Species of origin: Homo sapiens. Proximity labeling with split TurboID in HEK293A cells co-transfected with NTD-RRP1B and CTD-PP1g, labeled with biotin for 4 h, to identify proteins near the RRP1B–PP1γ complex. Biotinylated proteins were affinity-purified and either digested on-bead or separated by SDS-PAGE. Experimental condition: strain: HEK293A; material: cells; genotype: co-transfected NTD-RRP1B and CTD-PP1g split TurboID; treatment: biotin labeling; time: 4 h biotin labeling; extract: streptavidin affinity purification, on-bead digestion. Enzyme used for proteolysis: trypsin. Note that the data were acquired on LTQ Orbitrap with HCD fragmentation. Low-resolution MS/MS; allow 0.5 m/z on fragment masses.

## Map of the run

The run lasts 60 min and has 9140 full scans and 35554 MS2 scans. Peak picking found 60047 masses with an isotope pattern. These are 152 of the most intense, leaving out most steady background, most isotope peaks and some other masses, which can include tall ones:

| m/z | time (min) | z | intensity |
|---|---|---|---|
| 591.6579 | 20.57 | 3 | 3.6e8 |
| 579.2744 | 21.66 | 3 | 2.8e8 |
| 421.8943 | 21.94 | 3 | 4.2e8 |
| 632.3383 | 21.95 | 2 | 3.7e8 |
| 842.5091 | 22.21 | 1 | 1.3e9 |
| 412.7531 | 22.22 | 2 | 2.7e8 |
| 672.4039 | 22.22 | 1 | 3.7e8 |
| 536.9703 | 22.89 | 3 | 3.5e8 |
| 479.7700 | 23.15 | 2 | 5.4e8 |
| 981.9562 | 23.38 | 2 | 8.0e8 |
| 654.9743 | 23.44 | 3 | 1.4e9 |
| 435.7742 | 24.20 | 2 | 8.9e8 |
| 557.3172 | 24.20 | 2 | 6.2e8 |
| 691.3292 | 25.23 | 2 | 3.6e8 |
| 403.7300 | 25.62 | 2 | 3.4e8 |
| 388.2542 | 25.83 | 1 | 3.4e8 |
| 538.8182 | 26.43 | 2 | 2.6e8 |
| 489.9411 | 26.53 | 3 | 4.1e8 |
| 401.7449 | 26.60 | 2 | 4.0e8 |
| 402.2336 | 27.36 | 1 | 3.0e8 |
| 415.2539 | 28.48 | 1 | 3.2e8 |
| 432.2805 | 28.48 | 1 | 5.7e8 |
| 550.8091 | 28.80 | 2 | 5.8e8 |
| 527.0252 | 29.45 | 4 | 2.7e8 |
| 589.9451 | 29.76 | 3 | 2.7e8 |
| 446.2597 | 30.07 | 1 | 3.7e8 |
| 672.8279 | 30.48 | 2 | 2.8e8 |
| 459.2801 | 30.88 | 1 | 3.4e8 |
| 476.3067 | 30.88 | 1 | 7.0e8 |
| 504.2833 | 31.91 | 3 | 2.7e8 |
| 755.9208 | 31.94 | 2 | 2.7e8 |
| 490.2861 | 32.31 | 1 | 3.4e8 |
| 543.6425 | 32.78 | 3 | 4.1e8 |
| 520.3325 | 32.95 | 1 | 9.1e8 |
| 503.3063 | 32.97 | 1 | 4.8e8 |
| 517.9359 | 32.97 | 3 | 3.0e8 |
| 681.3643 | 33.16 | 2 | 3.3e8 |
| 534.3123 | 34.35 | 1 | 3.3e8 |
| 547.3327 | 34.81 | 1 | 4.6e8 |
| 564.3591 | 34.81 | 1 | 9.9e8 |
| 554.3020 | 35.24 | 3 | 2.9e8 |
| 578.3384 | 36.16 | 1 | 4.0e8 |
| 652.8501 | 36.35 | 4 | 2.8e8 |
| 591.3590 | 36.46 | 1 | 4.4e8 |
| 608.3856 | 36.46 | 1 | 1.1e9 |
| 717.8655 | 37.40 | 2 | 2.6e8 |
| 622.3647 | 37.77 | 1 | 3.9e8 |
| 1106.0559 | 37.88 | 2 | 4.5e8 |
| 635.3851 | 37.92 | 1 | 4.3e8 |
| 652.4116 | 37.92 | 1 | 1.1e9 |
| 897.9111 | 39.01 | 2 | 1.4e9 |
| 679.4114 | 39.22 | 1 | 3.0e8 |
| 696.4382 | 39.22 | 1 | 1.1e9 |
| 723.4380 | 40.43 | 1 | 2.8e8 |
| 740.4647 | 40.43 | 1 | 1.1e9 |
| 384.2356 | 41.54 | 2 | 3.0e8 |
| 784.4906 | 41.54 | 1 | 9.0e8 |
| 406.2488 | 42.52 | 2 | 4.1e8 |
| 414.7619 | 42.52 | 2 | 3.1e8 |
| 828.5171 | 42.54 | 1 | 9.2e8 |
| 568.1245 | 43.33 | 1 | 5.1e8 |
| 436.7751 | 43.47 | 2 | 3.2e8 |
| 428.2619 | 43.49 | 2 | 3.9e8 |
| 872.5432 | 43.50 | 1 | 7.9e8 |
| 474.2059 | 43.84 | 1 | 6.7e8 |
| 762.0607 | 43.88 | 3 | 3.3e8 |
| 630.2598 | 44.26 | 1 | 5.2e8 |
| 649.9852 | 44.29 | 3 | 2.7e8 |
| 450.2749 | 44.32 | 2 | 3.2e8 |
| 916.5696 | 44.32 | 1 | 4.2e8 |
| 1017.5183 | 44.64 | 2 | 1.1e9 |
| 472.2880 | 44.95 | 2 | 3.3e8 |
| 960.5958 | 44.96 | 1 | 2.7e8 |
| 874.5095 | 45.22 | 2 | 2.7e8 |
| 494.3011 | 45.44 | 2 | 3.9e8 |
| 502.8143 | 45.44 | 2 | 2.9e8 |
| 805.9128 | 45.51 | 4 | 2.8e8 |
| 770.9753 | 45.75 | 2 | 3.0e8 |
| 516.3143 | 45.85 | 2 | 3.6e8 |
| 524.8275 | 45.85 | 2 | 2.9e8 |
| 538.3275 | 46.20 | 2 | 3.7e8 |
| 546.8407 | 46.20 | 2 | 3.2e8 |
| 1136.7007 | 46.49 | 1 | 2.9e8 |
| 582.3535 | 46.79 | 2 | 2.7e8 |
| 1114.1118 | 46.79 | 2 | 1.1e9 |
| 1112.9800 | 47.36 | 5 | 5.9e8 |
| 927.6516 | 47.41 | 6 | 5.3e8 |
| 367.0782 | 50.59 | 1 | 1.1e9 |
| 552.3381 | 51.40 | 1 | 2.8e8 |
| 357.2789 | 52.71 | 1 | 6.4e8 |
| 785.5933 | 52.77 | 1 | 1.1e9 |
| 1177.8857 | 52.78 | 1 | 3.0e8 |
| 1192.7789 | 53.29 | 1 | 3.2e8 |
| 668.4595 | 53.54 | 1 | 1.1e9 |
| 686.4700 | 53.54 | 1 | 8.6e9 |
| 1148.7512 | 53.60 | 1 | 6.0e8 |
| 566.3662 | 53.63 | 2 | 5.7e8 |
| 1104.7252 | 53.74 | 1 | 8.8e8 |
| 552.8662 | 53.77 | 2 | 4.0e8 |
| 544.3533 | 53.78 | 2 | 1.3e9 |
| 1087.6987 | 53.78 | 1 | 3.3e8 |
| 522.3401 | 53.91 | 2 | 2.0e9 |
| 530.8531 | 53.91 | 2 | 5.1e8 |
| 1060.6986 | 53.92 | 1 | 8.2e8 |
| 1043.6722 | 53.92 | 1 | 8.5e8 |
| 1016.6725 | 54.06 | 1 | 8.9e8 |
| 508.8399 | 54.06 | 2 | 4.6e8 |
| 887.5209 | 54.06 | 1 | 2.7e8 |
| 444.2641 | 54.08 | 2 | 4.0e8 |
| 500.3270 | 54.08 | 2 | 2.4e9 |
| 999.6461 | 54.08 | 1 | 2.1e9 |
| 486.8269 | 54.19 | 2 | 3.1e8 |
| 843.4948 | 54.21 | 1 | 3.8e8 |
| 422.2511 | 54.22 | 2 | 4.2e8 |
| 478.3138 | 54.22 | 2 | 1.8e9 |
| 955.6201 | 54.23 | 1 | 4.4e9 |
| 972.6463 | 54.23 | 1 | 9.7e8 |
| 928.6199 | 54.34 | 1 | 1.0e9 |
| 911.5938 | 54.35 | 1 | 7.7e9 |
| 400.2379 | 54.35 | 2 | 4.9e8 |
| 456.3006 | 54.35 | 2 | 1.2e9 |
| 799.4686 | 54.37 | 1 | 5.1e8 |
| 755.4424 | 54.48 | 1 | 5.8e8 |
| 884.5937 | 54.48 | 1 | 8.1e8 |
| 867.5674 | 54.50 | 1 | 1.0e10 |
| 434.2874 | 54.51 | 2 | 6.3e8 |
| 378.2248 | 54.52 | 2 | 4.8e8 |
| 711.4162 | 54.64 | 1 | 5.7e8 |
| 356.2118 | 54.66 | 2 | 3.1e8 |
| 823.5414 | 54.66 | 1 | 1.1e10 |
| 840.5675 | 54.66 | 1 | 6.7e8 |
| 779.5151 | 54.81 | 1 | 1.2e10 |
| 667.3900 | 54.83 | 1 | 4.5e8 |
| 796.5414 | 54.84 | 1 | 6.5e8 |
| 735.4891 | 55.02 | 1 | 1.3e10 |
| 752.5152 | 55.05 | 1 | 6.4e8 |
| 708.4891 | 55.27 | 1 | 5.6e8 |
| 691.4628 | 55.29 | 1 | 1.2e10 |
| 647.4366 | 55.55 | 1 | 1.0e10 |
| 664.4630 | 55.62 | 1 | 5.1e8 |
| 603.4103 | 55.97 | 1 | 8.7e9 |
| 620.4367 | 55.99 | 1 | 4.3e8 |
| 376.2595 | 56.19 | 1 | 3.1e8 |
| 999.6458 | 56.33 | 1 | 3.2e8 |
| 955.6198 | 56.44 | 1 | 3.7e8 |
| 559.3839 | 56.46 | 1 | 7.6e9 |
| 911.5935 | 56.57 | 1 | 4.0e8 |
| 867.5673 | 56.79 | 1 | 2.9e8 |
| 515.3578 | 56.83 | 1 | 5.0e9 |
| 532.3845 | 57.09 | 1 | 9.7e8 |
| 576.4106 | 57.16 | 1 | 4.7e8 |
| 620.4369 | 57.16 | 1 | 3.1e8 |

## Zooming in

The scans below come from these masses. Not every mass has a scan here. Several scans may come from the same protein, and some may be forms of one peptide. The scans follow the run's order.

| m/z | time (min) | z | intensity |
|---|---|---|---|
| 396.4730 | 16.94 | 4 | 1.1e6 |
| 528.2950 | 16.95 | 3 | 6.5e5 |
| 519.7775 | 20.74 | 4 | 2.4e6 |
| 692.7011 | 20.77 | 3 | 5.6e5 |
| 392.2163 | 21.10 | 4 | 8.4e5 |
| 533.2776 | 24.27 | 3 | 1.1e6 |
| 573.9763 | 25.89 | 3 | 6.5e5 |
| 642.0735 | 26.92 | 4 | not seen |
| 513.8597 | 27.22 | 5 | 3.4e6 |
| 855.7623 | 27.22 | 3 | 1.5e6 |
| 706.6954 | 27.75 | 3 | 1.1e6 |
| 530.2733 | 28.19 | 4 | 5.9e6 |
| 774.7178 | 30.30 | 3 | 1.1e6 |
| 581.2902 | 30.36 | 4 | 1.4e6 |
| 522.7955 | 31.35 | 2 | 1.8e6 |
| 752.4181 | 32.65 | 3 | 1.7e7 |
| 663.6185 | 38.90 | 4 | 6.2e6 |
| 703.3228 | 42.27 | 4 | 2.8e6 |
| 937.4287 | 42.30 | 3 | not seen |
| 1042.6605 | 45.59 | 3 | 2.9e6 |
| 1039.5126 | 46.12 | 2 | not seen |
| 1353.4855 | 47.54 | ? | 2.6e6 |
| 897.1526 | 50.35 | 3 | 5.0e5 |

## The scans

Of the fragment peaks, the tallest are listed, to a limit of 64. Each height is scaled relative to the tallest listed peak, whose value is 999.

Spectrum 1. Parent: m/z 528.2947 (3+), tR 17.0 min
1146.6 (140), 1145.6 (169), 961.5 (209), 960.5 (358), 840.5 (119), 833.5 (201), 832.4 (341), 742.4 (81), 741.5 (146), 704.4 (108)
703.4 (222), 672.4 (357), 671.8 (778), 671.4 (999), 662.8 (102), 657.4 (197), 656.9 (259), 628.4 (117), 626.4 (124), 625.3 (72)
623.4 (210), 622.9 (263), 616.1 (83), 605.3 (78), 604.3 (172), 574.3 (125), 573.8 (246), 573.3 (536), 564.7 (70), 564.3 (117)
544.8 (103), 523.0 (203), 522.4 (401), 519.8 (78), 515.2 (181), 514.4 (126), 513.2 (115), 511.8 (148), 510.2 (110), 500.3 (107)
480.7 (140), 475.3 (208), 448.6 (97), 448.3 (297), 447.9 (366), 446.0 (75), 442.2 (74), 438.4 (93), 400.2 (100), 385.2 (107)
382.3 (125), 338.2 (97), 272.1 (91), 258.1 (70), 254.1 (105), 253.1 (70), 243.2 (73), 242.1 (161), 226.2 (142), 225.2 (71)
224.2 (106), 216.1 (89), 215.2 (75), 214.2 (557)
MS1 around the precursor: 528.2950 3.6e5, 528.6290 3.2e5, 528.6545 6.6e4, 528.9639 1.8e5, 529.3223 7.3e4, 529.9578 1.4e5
Peptide matches:
1. QLPVGKKEVEHYR, high, 99%
Protein: pre-rRNA 2'-O-ribose RNA methyltransferase FTSJ3 (FTSJ3, Q8IY81)
Assignments:
- y2, 338.2
- y3, 475.3
- y4, 604.3
- y5, 703.4
- y6, 832.4
- y7, 960.5
- y7^2, 480.7
- y8^2, 544.8
- y9, 1145.6
- y9^2, 573.3
- y10^2, 622.9
- y11^2, 671.4
- y11^3, 447.9
- b2, 242.1
- b4, 438.4
- y9-18^2, 564.3
- b2-18, 224.2
- a2, 214.2
- b6 or b11^2, 623.4
- p-18^3, 522.4
- y4 isotope, 605.3
- y5 isotope, 704.4
- y6 isotope, 833.5
- y7 isotope, 961.5
- y9 isotope, 1146.6

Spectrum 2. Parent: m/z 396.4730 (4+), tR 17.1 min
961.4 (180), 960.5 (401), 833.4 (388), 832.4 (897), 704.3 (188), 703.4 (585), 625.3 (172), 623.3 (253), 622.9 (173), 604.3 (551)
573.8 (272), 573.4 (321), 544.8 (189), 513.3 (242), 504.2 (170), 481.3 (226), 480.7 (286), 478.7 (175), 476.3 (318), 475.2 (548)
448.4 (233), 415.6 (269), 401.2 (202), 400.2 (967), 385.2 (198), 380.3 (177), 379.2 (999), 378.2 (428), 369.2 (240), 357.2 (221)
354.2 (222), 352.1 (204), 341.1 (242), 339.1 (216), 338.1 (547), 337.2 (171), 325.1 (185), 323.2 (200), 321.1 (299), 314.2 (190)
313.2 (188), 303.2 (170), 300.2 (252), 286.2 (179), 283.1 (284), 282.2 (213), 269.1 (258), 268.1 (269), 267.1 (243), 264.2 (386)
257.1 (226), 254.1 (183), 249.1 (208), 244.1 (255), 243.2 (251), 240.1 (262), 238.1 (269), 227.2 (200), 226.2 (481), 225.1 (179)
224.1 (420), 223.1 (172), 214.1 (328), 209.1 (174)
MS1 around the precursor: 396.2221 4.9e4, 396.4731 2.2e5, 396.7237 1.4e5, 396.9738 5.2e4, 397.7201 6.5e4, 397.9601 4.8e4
Same neutral mass as scan 1, at another charge and at about the same time. The peaks in common include scan 1's y4, y5, y6, y7, y7^2, y8^2, y9^2 and y10^2.
Peptide matches:
1. QLPVGKKEVEHYR, high, 99%
Protein: pre-rRNA 2'-O-ribose RNA methyltransferase FTSJ3 (FTSJ3, Q8IY81)
Assignments:
- y2, 338.1
- y3, 475.2
- y3^2, 238.1
- y4, 604.3
- y5, 703.4
- y6, 832.4
- y7, 960.5
- y7^2, 480.7
- y8^2, 544.8
- y9^2, 573.4
- y10^2, 622.9
- a2, 214.1
- b6 or b11^2, 623.3
- y5 isotope, 704.3
- y6 isotope, 833.4
- y7 isotope, 961.4

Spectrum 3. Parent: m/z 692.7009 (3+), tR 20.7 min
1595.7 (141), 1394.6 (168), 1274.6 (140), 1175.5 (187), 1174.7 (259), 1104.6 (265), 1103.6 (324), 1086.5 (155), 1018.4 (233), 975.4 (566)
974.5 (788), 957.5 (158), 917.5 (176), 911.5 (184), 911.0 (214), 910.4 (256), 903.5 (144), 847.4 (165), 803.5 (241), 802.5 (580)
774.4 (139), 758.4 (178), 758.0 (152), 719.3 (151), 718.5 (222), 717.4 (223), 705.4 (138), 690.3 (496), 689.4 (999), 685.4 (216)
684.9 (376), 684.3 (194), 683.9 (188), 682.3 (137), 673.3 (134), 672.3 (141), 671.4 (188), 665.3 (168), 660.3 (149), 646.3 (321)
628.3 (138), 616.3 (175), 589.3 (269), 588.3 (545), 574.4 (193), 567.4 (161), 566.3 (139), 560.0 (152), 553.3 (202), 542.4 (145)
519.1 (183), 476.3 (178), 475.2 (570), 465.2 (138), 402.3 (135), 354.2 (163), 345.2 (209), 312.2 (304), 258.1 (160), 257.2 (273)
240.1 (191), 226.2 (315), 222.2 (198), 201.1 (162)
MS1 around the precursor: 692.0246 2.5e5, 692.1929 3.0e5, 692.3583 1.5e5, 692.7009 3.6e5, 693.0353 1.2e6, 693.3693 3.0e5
Peptide matches:
1. KKPKAEGYAEGDLTLYHR, high, 99%
Protein: pre-rRNA 2'-O-ribose RNA methyltransferase FTSJ3 (FTSJ3, Q8IY81)
Assignments:
- y2, 312.2
- y3, 475.2
- y4, 588.3
- y5, 689.4
- y5^2, 345.2
- y6, 802.5
- y7, 917.5
- y8, 974.5
- y9, 1103.6
- y10, 1174.7
- y12, 1394.6
- y16^2, 910.4
- b2, 257.2
- b3, 354.2
- b5, 553.3
- b6, 682.3
- b12, 1274.6
- y5-18, 671.4
- y8-17, 957.5
- y11-18^2, 660.3
- b2-17, 240.1
- b13-18^2, 685.4
- y3 isotope, 476.3
- y4 isotope, 589.3
- y5 isotope, 690.3
- y6 isotope, 803.5
- y8 isotope, 975.4
- y9 isotope, 1104.6

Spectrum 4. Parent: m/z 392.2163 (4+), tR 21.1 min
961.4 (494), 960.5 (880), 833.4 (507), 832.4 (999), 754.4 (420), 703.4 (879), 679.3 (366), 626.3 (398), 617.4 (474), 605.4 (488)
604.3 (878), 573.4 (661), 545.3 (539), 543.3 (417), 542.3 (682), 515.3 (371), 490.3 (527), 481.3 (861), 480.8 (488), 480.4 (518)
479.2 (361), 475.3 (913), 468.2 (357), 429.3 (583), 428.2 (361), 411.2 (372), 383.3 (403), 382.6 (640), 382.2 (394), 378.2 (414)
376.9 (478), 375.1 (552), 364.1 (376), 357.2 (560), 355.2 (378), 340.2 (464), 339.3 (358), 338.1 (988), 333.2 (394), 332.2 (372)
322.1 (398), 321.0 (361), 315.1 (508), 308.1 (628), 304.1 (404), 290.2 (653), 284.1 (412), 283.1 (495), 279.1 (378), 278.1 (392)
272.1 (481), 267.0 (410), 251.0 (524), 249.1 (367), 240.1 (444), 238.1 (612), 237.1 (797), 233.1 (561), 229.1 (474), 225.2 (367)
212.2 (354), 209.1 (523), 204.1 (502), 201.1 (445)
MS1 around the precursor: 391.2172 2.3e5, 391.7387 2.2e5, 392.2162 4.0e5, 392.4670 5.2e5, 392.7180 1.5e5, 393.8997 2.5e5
Compared with scan 1, this peptide measures about 17.03 Da lighter. Shared peaks include that scan's y3, y4, y5, y6, y7, y7^2, y8^2 and y9^2. Shifted by that mass: that scan's b2 to 225.2.
Peptide matches:
1. (pyro)-QLPVGKKEVEHYR, high, 99%
Protein: pre-rRNA 2'-O-ribose RNA methyltransferase FTSJ3 (FTSJ3, Q8IY81)
Assignments:
- y2, 338.1
- y3, 475.3
- y4, 604.3
- y5, 703.4
- y6, 832.4
- y7, 960.5
- y7^2, 480.8
- y8^2, 545.3
- y9^2, 573.4
- b2, 225.2
- b3, 322.1
- y6 isotope, 833.4
- y7 isotope, 961.4

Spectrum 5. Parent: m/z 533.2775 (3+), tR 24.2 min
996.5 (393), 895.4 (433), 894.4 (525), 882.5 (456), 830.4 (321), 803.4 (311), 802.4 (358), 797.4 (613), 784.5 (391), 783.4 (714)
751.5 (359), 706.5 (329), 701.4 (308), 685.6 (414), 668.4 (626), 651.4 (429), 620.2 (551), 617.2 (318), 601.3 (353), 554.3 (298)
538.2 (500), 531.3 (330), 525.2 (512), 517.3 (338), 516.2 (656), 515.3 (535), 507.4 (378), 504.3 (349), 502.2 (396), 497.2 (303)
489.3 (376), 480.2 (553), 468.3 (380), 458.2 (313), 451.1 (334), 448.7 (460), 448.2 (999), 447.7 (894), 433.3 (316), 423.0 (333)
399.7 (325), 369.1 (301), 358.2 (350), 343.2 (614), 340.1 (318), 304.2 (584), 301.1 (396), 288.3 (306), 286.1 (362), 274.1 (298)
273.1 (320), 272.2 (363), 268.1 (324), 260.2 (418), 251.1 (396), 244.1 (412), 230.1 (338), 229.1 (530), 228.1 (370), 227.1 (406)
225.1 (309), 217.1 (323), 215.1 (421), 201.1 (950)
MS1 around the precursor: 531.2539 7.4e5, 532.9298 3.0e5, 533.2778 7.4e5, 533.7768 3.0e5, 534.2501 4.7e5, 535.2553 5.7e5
Peptide matches:
1. ASSLNENVDHSALLK, fairly high, 85%
Protein: Neurabin-2 (PPP1R9B, Q96SB3)
Assignments:
- y2, 260.2
- y5, 531.3
- y6, 668.4
- y7, 783.4
- y8, 882.5
- y9, 996.5
- y11^2, 620.2
- y10-18^2, 554.3
- y7 isotope, 784.5

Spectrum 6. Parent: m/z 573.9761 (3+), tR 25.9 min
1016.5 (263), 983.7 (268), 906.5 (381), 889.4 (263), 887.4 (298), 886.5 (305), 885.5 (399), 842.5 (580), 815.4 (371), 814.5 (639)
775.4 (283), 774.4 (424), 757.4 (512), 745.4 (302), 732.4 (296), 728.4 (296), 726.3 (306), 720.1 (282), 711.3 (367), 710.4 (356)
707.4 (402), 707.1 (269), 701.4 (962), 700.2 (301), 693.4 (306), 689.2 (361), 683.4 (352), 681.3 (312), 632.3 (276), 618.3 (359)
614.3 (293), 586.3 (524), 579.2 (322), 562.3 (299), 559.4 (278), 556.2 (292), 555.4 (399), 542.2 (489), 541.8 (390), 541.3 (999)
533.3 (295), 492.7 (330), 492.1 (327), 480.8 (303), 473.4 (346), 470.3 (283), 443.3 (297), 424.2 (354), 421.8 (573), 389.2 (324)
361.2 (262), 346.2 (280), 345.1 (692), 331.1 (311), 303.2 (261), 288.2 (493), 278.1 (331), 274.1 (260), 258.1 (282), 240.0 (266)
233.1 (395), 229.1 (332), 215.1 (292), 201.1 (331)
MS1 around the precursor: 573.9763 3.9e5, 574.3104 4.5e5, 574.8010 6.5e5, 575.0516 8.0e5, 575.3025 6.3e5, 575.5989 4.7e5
Peptide matches:
1. RYDGSQQALDLKGLR, high, 99%
Protein: Nuclear RNA export factor 1 (NXF1, Q9UBU9)
Assignments:
- y2, 288.2
- y3, 345.1
- y4, 473.4
- y5, 586.3
- y6, 701.4
- y7, 814.5
- y8, 885.5
- y8^2, 443.3
- b4, 492.1
- b5, 579.2
- b6, 707.4
- b8, 906.5
- b2-17, 303.2
- b5-17 or y10-18^2, 562.3
- y7 isotope, 815.4

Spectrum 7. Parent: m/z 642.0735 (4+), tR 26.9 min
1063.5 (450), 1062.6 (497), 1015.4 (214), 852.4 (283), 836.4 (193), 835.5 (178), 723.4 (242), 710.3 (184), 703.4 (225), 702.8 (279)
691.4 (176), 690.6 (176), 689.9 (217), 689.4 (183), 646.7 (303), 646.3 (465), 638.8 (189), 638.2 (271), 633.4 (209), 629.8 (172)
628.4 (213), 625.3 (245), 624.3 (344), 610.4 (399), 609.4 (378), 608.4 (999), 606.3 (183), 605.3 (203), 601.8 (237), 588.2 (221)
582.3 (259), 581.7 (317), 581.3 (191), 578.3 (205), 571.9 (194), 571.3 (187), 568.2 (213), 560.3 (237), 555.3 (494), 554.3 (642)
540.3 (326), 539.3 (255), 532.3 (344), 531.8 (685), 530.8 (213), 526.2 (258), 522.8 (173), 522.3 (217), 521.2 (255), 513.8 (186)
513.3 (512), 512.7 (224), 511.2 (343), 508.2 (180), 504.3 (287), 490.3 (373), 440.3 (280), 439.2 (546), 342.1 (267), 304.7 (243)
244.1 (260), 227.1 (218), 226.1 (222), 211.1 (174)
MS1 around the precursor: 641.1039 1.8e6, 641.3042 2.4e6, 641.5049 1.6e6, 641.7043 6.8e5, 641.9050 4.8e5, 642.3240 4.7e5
Peptide matches:
1. SRGPKSDDDGFEIVPIEDPAKHR, high, 99%
Protein: pre-rRNA 2'-O-ribose RNA methyltransferase FTSJ3 (FTSJ3, Q8IY81)
Assignments:
- y3, 440.3
- y4, 511.2
- y5, 608.4
- y5^2, 304.7
- y6, 723.4
- y7, 852.4
- y9, 1062.6
- y9^2, 531.8
- y10^2, 581.3
- b2, 244.1
- b5, 526.2
- b10, 1015.4
- b11^2, 581.7
- b12^2, 646.3
- b2-18, 226.1
- b10^2 or b5-18, 508.2
- b13^2 or y12^2, 702.8
- y5 isotope, 609.4

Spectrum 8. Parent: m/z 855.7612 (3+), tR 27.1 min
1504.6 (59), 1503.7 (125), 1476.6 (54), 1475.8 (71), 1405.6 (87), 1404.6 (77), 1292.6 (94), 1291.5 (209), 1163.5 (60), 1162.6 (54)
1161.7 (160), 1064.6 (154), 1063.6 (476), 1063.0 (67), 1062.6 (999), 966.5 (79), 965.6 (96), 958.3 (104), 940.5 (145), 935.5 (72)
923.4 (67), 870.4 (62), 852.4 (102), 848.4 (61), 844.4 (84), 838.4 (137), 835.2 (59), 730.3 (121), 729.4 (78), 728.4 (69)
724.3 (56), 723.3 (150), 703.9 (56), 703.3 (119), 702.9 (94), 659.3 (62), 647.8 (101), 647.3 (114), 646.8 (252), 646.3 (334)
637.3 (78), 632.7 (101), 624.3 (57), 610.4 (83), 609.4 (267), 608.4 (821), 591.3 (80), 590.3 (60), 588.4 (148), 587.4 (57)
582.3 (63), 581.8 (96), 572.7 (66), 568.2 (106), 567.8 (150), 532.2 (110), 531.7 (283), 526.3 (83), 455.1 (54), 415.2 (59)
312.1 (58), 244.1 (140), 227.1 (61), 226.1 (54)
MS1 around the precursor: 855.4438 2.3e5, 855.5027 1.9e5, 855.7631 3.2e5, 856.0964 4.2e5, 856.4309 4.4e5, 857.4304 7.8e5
Same neutral mass as scan 7, in a different charge state and at about the same time. Recurring here: that scan's b5, b11^2, b12^2, y5, y6, y7, y9 and y9^2.
Peptide matches:
1. SRGPKSDDDGFEIVPIEDPAKHR, high, 99%
Protein: pre-rRNA 2'-O-ribose RNA methyltransferase FTSJ3 (FTSJ3, Q8IY81)
Assignments:
- y2, 312.1
- y5, 608.4
- y6, 723.3
- y7, 852.4
- y8, 965.6
- y9, 1062.6
- y9^2, 531.7
- y10, 1161.7
- b2, 244.1
- b5, 526.3
- b7, 728.4
- b9, 958.3
- b11^2, 581.8
- b12, 1291.5
- b12^2, 646.3
- b13, 1404.6
- b14, 1503.7
- y5-18, 590.3
- y5-17, 591.3
- b2-18, 226.1
- b2-17, 227.1
- b11-18^2, 572.7
- b16-18^2, 848.4
- y5 isotope, 609.4
- y6 isotope, 724.3
- b12 isotope, 1292.6
- b14 isotope, 1504.6

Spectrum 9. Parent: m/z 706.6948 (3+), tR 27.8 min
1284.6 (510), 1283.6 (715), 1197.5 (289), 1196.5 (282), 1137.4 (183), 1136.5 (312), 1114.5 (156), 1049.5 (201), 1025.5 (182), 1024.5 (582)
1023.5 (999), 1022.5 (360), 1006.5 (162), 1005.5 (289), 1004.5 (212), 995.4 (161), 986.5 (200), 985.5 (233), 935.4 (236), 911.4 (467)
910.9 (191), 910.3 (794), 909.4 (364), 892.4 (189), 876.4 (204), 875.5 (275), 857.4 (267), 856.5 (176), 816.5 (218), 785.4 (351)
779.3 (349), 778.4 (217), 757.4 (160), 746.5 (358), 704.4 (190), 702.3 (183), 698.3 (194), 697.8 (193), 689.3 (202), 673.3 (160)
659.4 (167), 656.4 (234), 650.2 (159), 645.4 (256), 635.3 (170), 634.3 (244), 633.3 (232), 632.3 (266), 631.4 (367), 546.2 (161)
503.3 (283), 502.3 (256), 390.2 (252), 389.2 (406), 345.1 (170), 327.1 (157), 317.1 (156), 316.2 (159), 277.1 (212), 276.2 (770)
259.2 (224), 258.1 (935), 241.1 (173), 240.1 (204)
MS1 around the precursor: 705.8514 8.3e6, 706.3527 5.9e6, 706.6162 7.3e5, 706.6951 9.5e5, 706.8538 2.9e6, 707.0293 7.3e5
Peptide matches:
1. SRLEVAEAEEEETSIKAAR, high, 99%
Protein: WD repeat-containing protein 46 (WDR46, O15213)
Assignments:
- y6, 645.4
- y7, 746.5
- y8, 875.5
- y9, 1004.5
- b6, 656.4
- b7, 785.4
- b8, 856.5
- b9, 985.5
- b10, 1114.5
- y8-18, 857.4
- b16-18^2, 892.4
- a7, 757.4

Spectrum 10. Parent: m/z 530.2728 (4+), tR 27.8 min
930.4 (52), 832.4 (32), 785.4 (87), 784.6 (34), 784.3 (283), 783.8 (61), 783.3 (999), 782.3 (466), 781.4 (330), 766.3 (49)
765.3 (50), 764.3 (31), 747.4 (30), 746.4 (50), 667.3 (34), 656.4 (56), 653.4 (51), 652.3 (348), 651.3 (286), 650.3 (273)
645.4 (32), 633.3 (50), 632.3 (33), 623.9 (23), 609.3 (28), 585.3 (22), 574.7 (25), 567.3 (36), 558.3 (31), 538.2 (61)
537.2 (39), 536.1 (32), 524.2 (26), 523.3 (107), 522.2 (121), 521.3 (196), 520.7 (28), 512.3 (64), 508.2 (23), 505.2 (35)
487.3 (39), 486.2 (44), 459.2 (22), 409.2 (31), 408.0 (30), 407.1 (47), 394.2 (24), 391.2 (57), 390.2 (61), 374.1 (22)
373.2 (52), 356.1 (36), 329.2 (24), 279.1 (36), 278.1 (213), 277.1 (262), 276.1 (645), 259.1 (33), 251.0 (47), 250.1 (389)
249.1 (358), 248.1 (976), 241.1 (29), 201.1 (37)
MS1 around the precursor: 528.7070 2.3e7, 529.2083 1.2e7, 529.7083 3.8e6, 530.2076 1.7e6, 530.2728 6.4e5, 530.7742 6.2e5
Same neutral mass as scan 9, at another charge and at about the same time. Recurring here: that scan's b6, y6 and y7.
Peptide matches:
1. SRLEVAEAEEEETSIKAAR, fairly high, 90%
Protein: WD repeat-containing protein 46 (WDR46, O15213)
Assignments:
- y6, 645.4
- y7, 746.4
- y12^2, 667.3
- b4, 486.2
- b5, 585.3
- b6, 656.4
- b14^2, 781.4
- y7 isotope, 747.4

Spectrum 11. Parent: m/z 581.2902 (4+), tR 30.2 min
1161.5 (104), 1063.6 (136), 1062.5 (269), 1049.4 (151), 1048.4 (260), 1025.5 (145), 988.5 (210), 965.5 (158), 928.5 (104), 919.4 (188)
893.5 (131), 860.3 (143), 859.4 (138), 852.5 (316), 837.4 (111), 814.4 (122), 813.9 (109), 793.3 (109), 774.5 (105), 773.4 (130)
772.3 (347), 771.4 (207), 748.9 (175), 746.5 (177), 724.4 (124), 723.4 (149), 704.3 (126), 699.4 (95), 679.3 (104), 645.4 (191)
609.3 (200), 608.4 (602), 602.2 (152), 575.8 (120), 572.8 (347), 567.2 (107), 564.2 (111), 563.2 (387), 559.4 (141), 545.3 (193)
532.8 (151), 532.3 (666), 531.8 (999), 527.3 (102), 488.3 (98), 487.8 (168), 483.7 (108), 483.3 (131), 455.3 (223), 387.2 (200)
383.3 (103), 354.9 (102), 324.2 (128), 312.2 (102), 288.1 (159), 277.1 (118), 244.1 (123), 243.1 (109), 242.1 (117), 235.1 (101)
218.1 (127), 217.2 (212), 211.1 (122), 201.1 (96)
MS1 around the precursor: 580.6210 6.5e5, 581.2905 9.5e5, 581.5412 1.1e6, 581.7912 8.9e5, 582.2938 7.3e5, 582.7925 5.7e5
Relative to scan 8, the neutral mass is about 243.13 Da lighter. Recurring here: scan 8's y2, y5, y6, y7, y8, y9 and y9^2. Moved by the same mass: that scan's b12 to 1048.4 (b10 here).
Peptide matches:
1. GPKSDDDGFEIVPIEDPAKHR, high, 99%
Protein: pre-rRNA 2'-O-ribose RNA methyltransferase FTSJ3 (FTSJ3, Q8IY81)
Assignments:
- y2, 312.2
- y5, 608.4
- y6, 723.4
- y7, 852.5
- y8, 965.5
- y8^2, 483.3
- y9, 1062.5
- y9^2, 531.8
- b8, 772.3
- b9, 919.4
- b10, 1048.4
- b13^2, 679.3
- b11 or y10, 1161.5
- y5 isotope, 609.3
- b8 isotope, 773.4
- b10 isotope, 1049.4
- y9 isotope, 1063.6

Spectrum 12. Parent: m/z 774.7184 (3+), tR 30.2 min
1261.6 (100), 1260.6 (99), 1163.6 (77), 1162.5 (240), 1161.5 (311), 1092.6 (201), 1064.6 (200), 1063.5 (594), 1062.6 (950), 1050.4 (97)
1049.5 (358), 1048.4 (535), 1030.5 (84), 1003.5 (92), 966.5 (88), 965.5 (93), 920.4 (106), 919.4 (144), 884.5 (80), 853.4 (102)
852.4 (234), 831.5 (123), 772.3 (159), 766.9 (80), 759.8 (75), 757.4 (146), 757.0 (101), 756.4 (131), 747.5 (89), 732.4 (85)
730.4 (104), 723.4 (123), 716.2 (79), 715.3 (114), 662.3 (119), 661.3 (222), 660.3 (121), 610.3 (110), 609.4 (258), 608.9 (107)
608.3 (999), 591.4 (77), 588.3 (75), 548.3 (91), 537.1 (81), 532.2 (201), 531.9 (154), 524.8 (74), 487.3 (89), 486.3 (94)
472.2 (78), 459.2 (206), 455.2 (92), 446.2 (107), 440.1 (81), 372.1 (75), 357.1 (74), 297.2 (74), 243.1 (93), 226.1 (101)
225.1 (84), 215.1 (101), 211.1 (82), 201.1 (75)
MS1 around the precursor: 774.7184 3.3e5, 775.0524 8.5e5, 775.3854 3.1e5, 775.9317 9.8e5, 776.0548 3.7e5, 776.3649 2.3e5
The same neutral mass as scan 11, at another charge and at about the same time. The peaks in common include scan 11's b9, b10, y5, y6, y7, y8, y9 and y9^2.
Peptide matches:
1. GPKSDDDGFEIVPIEDPAKHR, high, 99%
Protein: pre-rRNA 2'-O-ribose RNA methyltransferase FTSJ3 (FTSJ3, Q8IY81)
Assignments:
- y5, 608.3
- y6, 723.4
- y7, 852.4
- y8, 965.5
- y9, 1062.6
- y9^2, 531.9
- b5^2, 243.1
- b7, 715.3
- b8, 772.3
- b9, 919.4
- b10, 1048.4
- b10^2, 524.8
- b11, 1161.5
- b12, 1260.6
- y5-17, 591.4
- y13-18^2, 766.9
- y7 isotope, 853.4
- b9 isotope, 920.4
- b10 isotope, 1049.5
- y9 isotope, 1063.5
- b11 isotope, 1162.5

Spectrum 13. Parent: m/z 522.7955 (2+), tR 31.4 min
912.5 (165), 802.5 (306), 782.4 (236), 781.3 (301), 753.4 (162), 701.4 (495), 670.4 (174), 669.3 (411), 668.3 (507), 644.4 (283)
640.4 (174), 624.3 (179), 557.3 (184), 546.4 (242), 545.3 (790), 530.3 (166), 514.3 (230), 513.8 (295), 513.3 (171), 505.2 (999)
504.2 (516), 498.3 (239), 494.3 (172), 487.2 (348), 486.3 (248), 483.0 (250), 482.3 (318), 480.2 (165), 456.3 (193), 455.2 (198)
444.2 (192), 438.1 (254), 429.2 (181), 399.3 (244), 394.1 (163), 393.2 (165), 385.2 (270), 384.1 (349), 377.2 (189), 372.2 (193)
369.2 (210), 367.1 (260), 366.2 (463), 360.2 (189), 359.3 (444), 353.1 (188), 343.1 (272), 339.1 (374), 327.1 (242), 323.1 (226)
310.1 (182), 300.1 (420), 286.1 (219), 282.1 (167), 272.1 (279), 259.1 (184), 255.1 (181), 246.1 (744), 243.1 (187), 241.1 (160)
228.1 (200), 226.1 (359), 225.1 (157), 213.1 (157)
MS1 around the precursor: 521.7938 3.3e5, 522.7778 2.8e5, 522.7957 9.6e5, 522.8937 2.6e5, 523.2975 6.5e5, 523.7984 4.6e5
Peptide matches:
1. QNTGVWLVK, high, 99%
Protein: General transcription factor IIF subunit 2 (GTF2F2, P13984)
Assignments:
- y2, 246.1
- y3, 359.3
- y4, 545.3
- y5, 644.4
- y6, 701.4
- y7, 802.5
- b2, 243.1
- y2-18, 228.1
- b2-18, 225.1
- b2-17, 226.1
- b3-17, 327.1
- b4-17, 384.1
- b5-18, 482.3
- b6-18, 668.3
- b7-18, 781.3
- p-18^2, 513.8
- y4 isotope, 546.4

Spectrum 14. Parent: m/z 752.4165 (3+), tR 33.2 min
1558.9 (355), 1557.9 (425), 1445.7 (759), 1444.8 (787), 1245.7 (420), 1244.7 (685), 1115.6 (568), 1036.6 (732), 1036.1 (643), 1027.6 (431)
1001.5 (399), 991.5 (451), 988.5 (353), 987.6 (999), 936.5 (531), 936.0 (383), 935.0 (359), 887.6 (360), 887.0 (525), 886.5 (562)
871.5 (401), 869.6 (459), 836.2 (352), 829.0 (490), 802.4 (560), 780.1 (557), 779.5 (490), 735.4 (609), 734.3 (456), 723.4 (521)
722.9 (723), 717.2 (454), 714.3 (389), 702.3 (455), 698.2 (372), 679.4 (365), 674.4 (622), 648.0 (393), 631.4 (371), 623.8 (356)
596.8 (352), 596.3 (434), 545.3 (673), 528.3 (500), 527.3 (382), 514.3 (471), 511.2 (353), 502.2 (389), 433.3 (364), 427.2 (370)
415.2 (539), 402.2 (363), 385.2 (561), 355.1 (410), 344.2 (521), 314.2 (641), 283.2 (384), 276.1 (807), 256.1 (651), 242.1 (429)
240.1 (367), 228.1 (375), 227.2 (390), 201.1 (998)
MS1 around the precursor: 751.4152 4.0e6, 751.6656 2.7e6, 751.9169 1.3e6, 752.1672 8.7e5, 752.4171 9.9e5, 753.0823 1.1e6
Peptide matches:
1. ALAEVDVISLEQGKKEQIER, high, 99%
Protein: WD repeat-containing protein 46 (WDR46, O15213)
Assignments:
- y4, 545.3
- y5, 674.4
- y6, 802.4
- y8, 987.6
- y9, 1115.6
- y10, 1244.7
- y11^2, 679.4
- y12, 1444.8
- y12^2, 722.9
- y13, 1557.9
- y13^2, 779.5
- y14^2, 829.0
- y15^2, 886.5
- y16^2, 936.5
- y18^2, 1036.1
- b3, 256.1
- b4, 385.2
- y8 isotope, 988.5
- y10 isotope, 1245.7
- y12 isotope, 1445.7
- y13 isotope, 1558.9

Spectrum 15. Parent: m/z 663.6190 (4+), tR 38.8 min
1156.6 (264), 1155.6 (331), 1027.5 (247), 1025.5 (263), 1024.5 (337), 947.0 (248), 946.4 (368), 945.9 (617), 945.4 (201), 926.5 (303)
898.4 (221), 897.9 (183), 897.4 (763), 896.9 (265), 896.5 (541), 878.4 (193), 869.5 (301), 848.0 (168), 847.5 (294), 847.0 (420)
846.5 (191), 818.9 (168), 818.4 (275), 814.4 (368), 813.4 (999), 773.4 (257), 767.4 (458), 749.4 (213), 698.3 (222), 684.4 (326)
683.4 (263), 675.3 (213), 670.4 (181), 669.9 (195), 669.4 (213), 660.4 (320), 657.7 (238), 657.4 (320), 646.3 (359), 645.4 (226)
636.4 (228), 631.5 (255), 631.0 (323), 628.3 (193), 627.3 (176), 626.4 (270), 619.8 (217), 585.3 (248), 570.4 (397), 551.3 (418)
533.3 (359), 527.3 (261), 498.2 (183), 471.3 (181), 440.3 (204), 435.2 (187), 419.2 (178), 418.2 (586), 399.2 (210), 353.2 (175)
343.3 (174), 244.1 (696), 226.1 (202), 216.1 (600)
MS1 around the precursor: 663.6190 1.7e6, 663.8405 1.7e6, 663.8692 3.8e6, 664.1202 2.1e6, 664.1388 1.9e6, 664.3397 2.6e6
Peptide matches:
1. (ac)-AERGELDLTGAKQNTGVWLVKVPK, high, 99%
Protein: General transcription factor IIF subunit 2 (GTF2F2, P13984)
Assignments:
- y2, 244.1
- y3, 343.3
- y4, 471.3
- y5, 570.4
- y6, 683.4
- y7, 869.5
- y7^2, 435.2
- y13^2, 749.4
- y23^3, 847.0
- b3, 399.2
- b5, 585.3
- b6, 698.3
- b7, 813.4
- b8, 926.5
- b9, 1027.5
- b11, 1155.6
- b18^3, 657.4
- y2-18 or b2-17, 226.1
- b7 isotope, 814.4
- b11 isotope, 1156.6

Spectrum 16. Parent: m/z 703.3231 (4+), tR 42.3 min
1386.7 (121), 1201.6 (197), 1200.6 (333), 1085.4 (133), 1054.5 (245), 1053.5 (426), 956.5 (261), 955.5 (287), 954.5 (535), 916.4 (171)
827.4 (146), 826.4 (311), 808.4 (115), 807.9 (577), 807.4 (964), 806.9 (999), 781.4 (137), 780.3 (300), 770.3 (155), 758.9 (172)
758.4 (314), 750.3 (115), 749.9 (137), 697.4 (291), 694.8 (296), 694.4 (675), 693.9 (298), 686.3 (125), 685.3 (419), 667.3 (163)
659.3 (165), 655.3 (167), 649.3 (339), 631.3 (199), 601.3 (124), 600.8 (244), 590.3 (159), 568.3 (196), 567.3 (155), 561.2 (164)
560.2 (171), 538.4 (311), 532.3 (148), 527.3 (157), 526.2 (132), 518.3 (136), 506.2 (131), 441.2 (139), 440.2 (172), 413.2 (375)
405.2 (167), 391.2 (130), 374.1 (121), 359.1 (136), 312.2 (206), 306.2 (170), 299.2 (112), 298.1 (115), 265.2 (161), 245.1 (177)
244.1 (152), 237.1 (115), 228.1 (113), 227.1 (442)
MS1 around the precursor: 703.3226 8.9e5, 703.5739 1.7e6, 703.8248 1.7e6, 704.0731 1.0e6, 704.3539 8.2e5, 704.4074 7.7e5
Peptide matches:
1. YTFNEDEGELPEWFVQEEKQHR, high, 99%
Protein: pre-rRNA 2'-O-ribose RNA methyltransferase FTSJ3 (FTSJ3, Q8IY81)
Assignments:
- y2, 312.2
- y3, 440.2
- y4, 568.3
- y5, 697.4
- y6, 826.4
- y7, 954.5
- y8, 1053.5
- y8^2, 527.3
- y9, 1200.6
- y9^2, 600.8
- y10, 1386.7
- y10^2, 693.9
- y11^2, 758.4
- y11^3, 506.2
- y12^2, 806.9
- y12^3, 538.4
- b2, 265.2
- b4, 526.2
- b5, 655.3
- b6, 770.3
- b9, 1085.4
- a2, 237.1
- y6 isotope, 827.4
- y7 isotope, 955.5
- y8 isotope, 1054.5
- y9 isotope, 1201.6

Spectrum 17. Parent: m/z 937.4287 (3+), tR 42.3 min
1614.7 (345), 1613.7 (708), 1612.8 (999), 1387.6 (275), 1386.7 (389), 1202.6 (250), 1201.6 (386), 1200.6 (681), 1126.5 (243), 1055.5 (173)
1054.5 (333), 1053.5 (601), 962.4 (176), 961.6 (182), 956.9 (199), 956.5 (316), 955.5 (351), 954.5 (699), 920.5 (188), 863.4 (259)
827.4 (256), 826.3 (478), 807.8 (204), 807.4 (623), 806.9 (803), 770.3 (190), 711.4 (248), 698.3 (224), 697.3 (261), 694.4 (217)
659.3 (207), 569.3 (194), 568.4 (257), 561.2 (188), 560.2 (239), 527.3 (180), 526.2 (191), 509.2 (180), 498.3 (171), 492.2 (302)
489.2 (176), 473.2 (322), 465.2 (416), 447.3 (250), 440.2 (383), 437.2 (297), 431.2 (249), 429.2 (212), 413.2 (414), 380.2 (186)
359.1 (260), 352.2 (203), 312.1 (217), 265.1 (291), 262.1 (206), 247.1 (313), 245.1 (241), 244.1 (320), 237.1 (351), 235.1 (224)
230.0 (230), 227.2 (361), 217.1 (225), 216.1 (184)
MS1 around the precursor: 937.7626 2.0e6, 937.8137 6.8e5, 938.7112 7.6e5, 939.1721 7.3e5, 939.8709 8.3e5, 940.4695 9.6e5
Same neutral mass as scan 16, at another charge and at about the same time. Shared peaks include scan 16's y4, y5, y6, y7, y8, y9, y10 and y12^2.
Peptide matches:
1. YTFNEDEGELPEWFVQEEKQHR, high, 99%
Protein: pre-rRNA 2'-O-ribose RNA methyltransferase FTSJ3 (FTSJ3, Q8IY81)
Assignments:
- y2, 312.1
- y3, 440.2
- y4, 568.4
- y5, 697.3
- y6, 826.3
- y7, 954.5
- y8, 1053.5
- y9, 1200.6
- y10, 1386.7
- y12, 1612.8
- y12^2, 806.9
- y13^2, 863.4
- y15^2, 956.9
- b2, 265.1
- b4, 526.2
- b6, 770.3
- b2-18, 247.1
- b4-17, 509.2
- a2, 237.1
- a4, 498.3
- y6 isotope, 827.4
- y7 isotope, 955.5
- y8 isotope, 1054.5
- y9 isotope, 1201.6
- y10 isotope, 1387.6
- y12 isotope, 1613.7

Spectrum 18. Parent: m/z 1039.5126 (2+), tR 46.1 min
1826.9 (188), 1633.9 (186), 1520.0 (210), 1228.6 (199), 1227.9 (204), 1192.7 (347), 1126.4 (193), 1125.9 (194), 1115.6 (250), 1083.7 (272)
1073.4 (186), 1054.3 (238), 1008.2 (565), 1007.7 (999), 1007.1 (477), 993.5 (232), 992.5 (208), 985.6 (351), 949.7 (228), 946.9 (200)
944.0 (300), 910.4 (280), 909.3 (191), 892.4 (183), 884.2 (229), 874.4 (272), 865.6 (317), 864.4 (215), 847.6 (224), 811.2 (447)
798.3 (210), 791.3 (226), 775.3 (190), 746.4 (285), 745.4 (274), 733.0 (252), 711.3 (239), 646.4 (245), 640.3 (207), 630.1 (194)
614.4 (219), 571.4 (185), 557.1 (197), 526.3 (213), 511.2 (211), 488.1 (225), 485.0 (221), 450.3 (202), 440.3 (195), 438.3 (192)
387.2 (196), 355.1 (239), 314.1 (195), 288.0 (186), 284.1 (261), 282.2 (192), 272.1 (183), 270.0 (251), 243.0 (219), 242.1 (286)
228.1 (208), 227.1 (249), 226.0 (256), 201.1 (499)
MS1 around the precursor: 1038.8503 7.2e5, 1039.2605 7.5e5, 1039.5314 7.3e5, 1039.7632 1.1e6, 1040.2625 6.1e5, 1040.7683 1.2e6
Peptide matches: no peptide assigned

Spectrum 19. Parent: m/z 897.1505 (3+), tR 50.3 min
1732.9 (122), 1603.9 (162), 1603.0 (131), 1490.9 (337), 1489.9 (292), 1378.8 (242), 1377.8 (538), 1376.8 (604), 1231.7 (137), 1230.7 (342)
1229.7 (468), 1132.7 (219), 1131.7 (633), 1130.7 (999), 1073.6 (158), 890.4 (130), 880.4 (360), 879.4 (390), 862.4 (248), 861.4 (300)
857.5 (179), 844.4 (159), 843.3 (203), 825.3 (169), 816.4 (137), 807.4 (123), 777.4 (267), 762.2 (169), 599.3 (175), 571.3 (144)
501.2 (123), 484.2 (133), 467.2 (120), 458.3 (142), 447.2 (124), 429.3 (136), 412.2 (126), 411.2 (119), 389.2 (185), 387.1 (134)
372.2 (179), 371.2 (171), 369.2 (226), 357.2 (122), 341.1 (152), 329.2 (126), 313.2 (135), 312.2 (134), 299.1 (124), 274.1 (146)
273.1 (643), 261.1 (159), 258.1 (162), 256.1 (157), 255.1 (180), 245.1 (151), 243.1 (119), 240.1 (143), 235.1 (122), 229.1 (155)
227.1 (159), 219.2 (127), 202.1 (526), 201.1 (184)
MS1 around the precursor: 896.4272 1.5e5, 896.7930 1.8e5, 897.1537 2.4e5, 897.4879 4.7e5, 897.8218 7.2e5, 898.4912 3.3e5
Peptide matches:
1. NSAVETVEQELLFVGSETGKLLAVR, high, 99%
Protein: Probable ATP-dependent RNA helicase DDX52 (DDX52, Q9Y2R4)
Assignments:
- y4, 458.3
- y5, 571.3
- y8, 857.5
- y8^2, 429.3
- y10, 1073.6
- y11, 1130.7
- y12, 1229.7
- y13, 1376.8
- y14, 1489.9
- y15, 1603.0
- b2, 202.1
- b3, 273.1
- b4, 372.2
- b5, 501.2
- b3-18, 255.1
- b5-17, 484.2
- a3, 245.1
- y11 isotope, 1131.7
- y12 isotope, 1230.7
- y13 isotope, 1377.8
- y14 isotope, 1490.9
- y15 isotope, 1603.9

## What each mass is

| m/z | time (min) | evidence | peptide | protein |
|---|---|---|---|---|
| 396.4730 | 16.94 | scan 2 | QLPVGKKEVEHYR | FTSJ3 |
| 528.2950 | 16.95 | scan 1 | QLPVGKKEVEHYR | FTSJ3 |
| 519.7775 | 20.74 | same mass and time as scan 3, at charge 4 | KKPKAEGYAEGDLTLYHR | FTSJ3 |
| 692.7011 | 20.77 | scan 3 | KKPKAEGYAEGDLTLYHR | FTSJ3 |
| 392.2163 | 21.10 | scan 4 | (pyro)-QLPVGKKEVEHYR | FTSJ3 |
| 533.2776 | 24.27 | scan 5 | ASSLNENVDHSALLK | PPP1R9B |
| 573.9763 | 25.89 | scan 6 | RYDGSQQALDLKGLR | NXF1 |
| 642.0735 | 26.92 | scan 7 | SRGPKSDDDGFEIVPIEDPAKHR | FTSJ3 |
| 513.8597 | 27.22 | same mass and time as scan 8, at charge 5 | SRGPKSDDDGFEIVPIEDPAKHR | FTSJ3 |
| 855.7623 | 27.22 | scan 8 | SRGPKSDDDGFEIVPIEDPAKHR | FTSJ3 |
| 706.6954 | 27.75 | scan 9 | SRLEVAEAEEEETSIKAAR | WDR46 |
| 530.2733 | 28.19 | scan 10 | SRLEVAEAEEEETSIKAAR | WDR46 |
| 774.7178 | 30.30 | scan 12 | GPKSDDDGFEIVPIEDPAKHR | FTSJ3 |
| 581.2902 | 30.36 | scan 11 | GPKSDDDGFEIVPIEDPAKHR | FTSJ3 |
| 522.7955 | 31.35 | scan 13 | QNTGVWLVK | GTF2F2 |
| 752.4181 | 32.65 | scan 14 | ALAEVDVISLEQGKKEQIER | WDR46 |
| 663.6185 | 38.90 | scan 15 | (ac)-AERGELDLTGAKQNTGVWLVKVPK | GTF2F2 |
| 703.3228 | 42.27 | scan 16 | YTFNEDEGELPEWFVQEEKQHR | FTSJ3 |
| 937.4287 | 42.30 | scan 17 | YTFNEDEGELPEWFVQEEKQHR | FTSJ3 |
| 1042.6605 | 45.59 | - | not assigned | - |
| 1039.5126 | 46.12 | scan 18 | not assigned | - |
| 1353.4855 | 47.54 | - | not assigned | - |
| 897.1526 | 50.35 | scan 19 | NSAVETVEQELLFVGSETGKLLAVR | DDX52 |

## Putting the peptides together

- Scans 1, 2, 3, 4, 7, 8, 11, 12, 16 and 17: 5 peptides of pre-rRNA 2'-O-ribose RNA methyltransferase FTSJ3 (FTSJ3, Q8IY81). These scans cover residues 234-251, 639-661, 692-713 and 716-728 of its 847 residues.
- Scans 9, 10 and 14: 2 peptides of WD repeat-containing protein 46 (WDR46, O15213). These scans cover residues 130-148 and 520-539 of its 610 residues.
- Scans 13 and 15: 2 peptides of General transcription factor IIF subunit 2 (GTF2F2, P13984). These scans cover residues 2-25 of its 249 residues.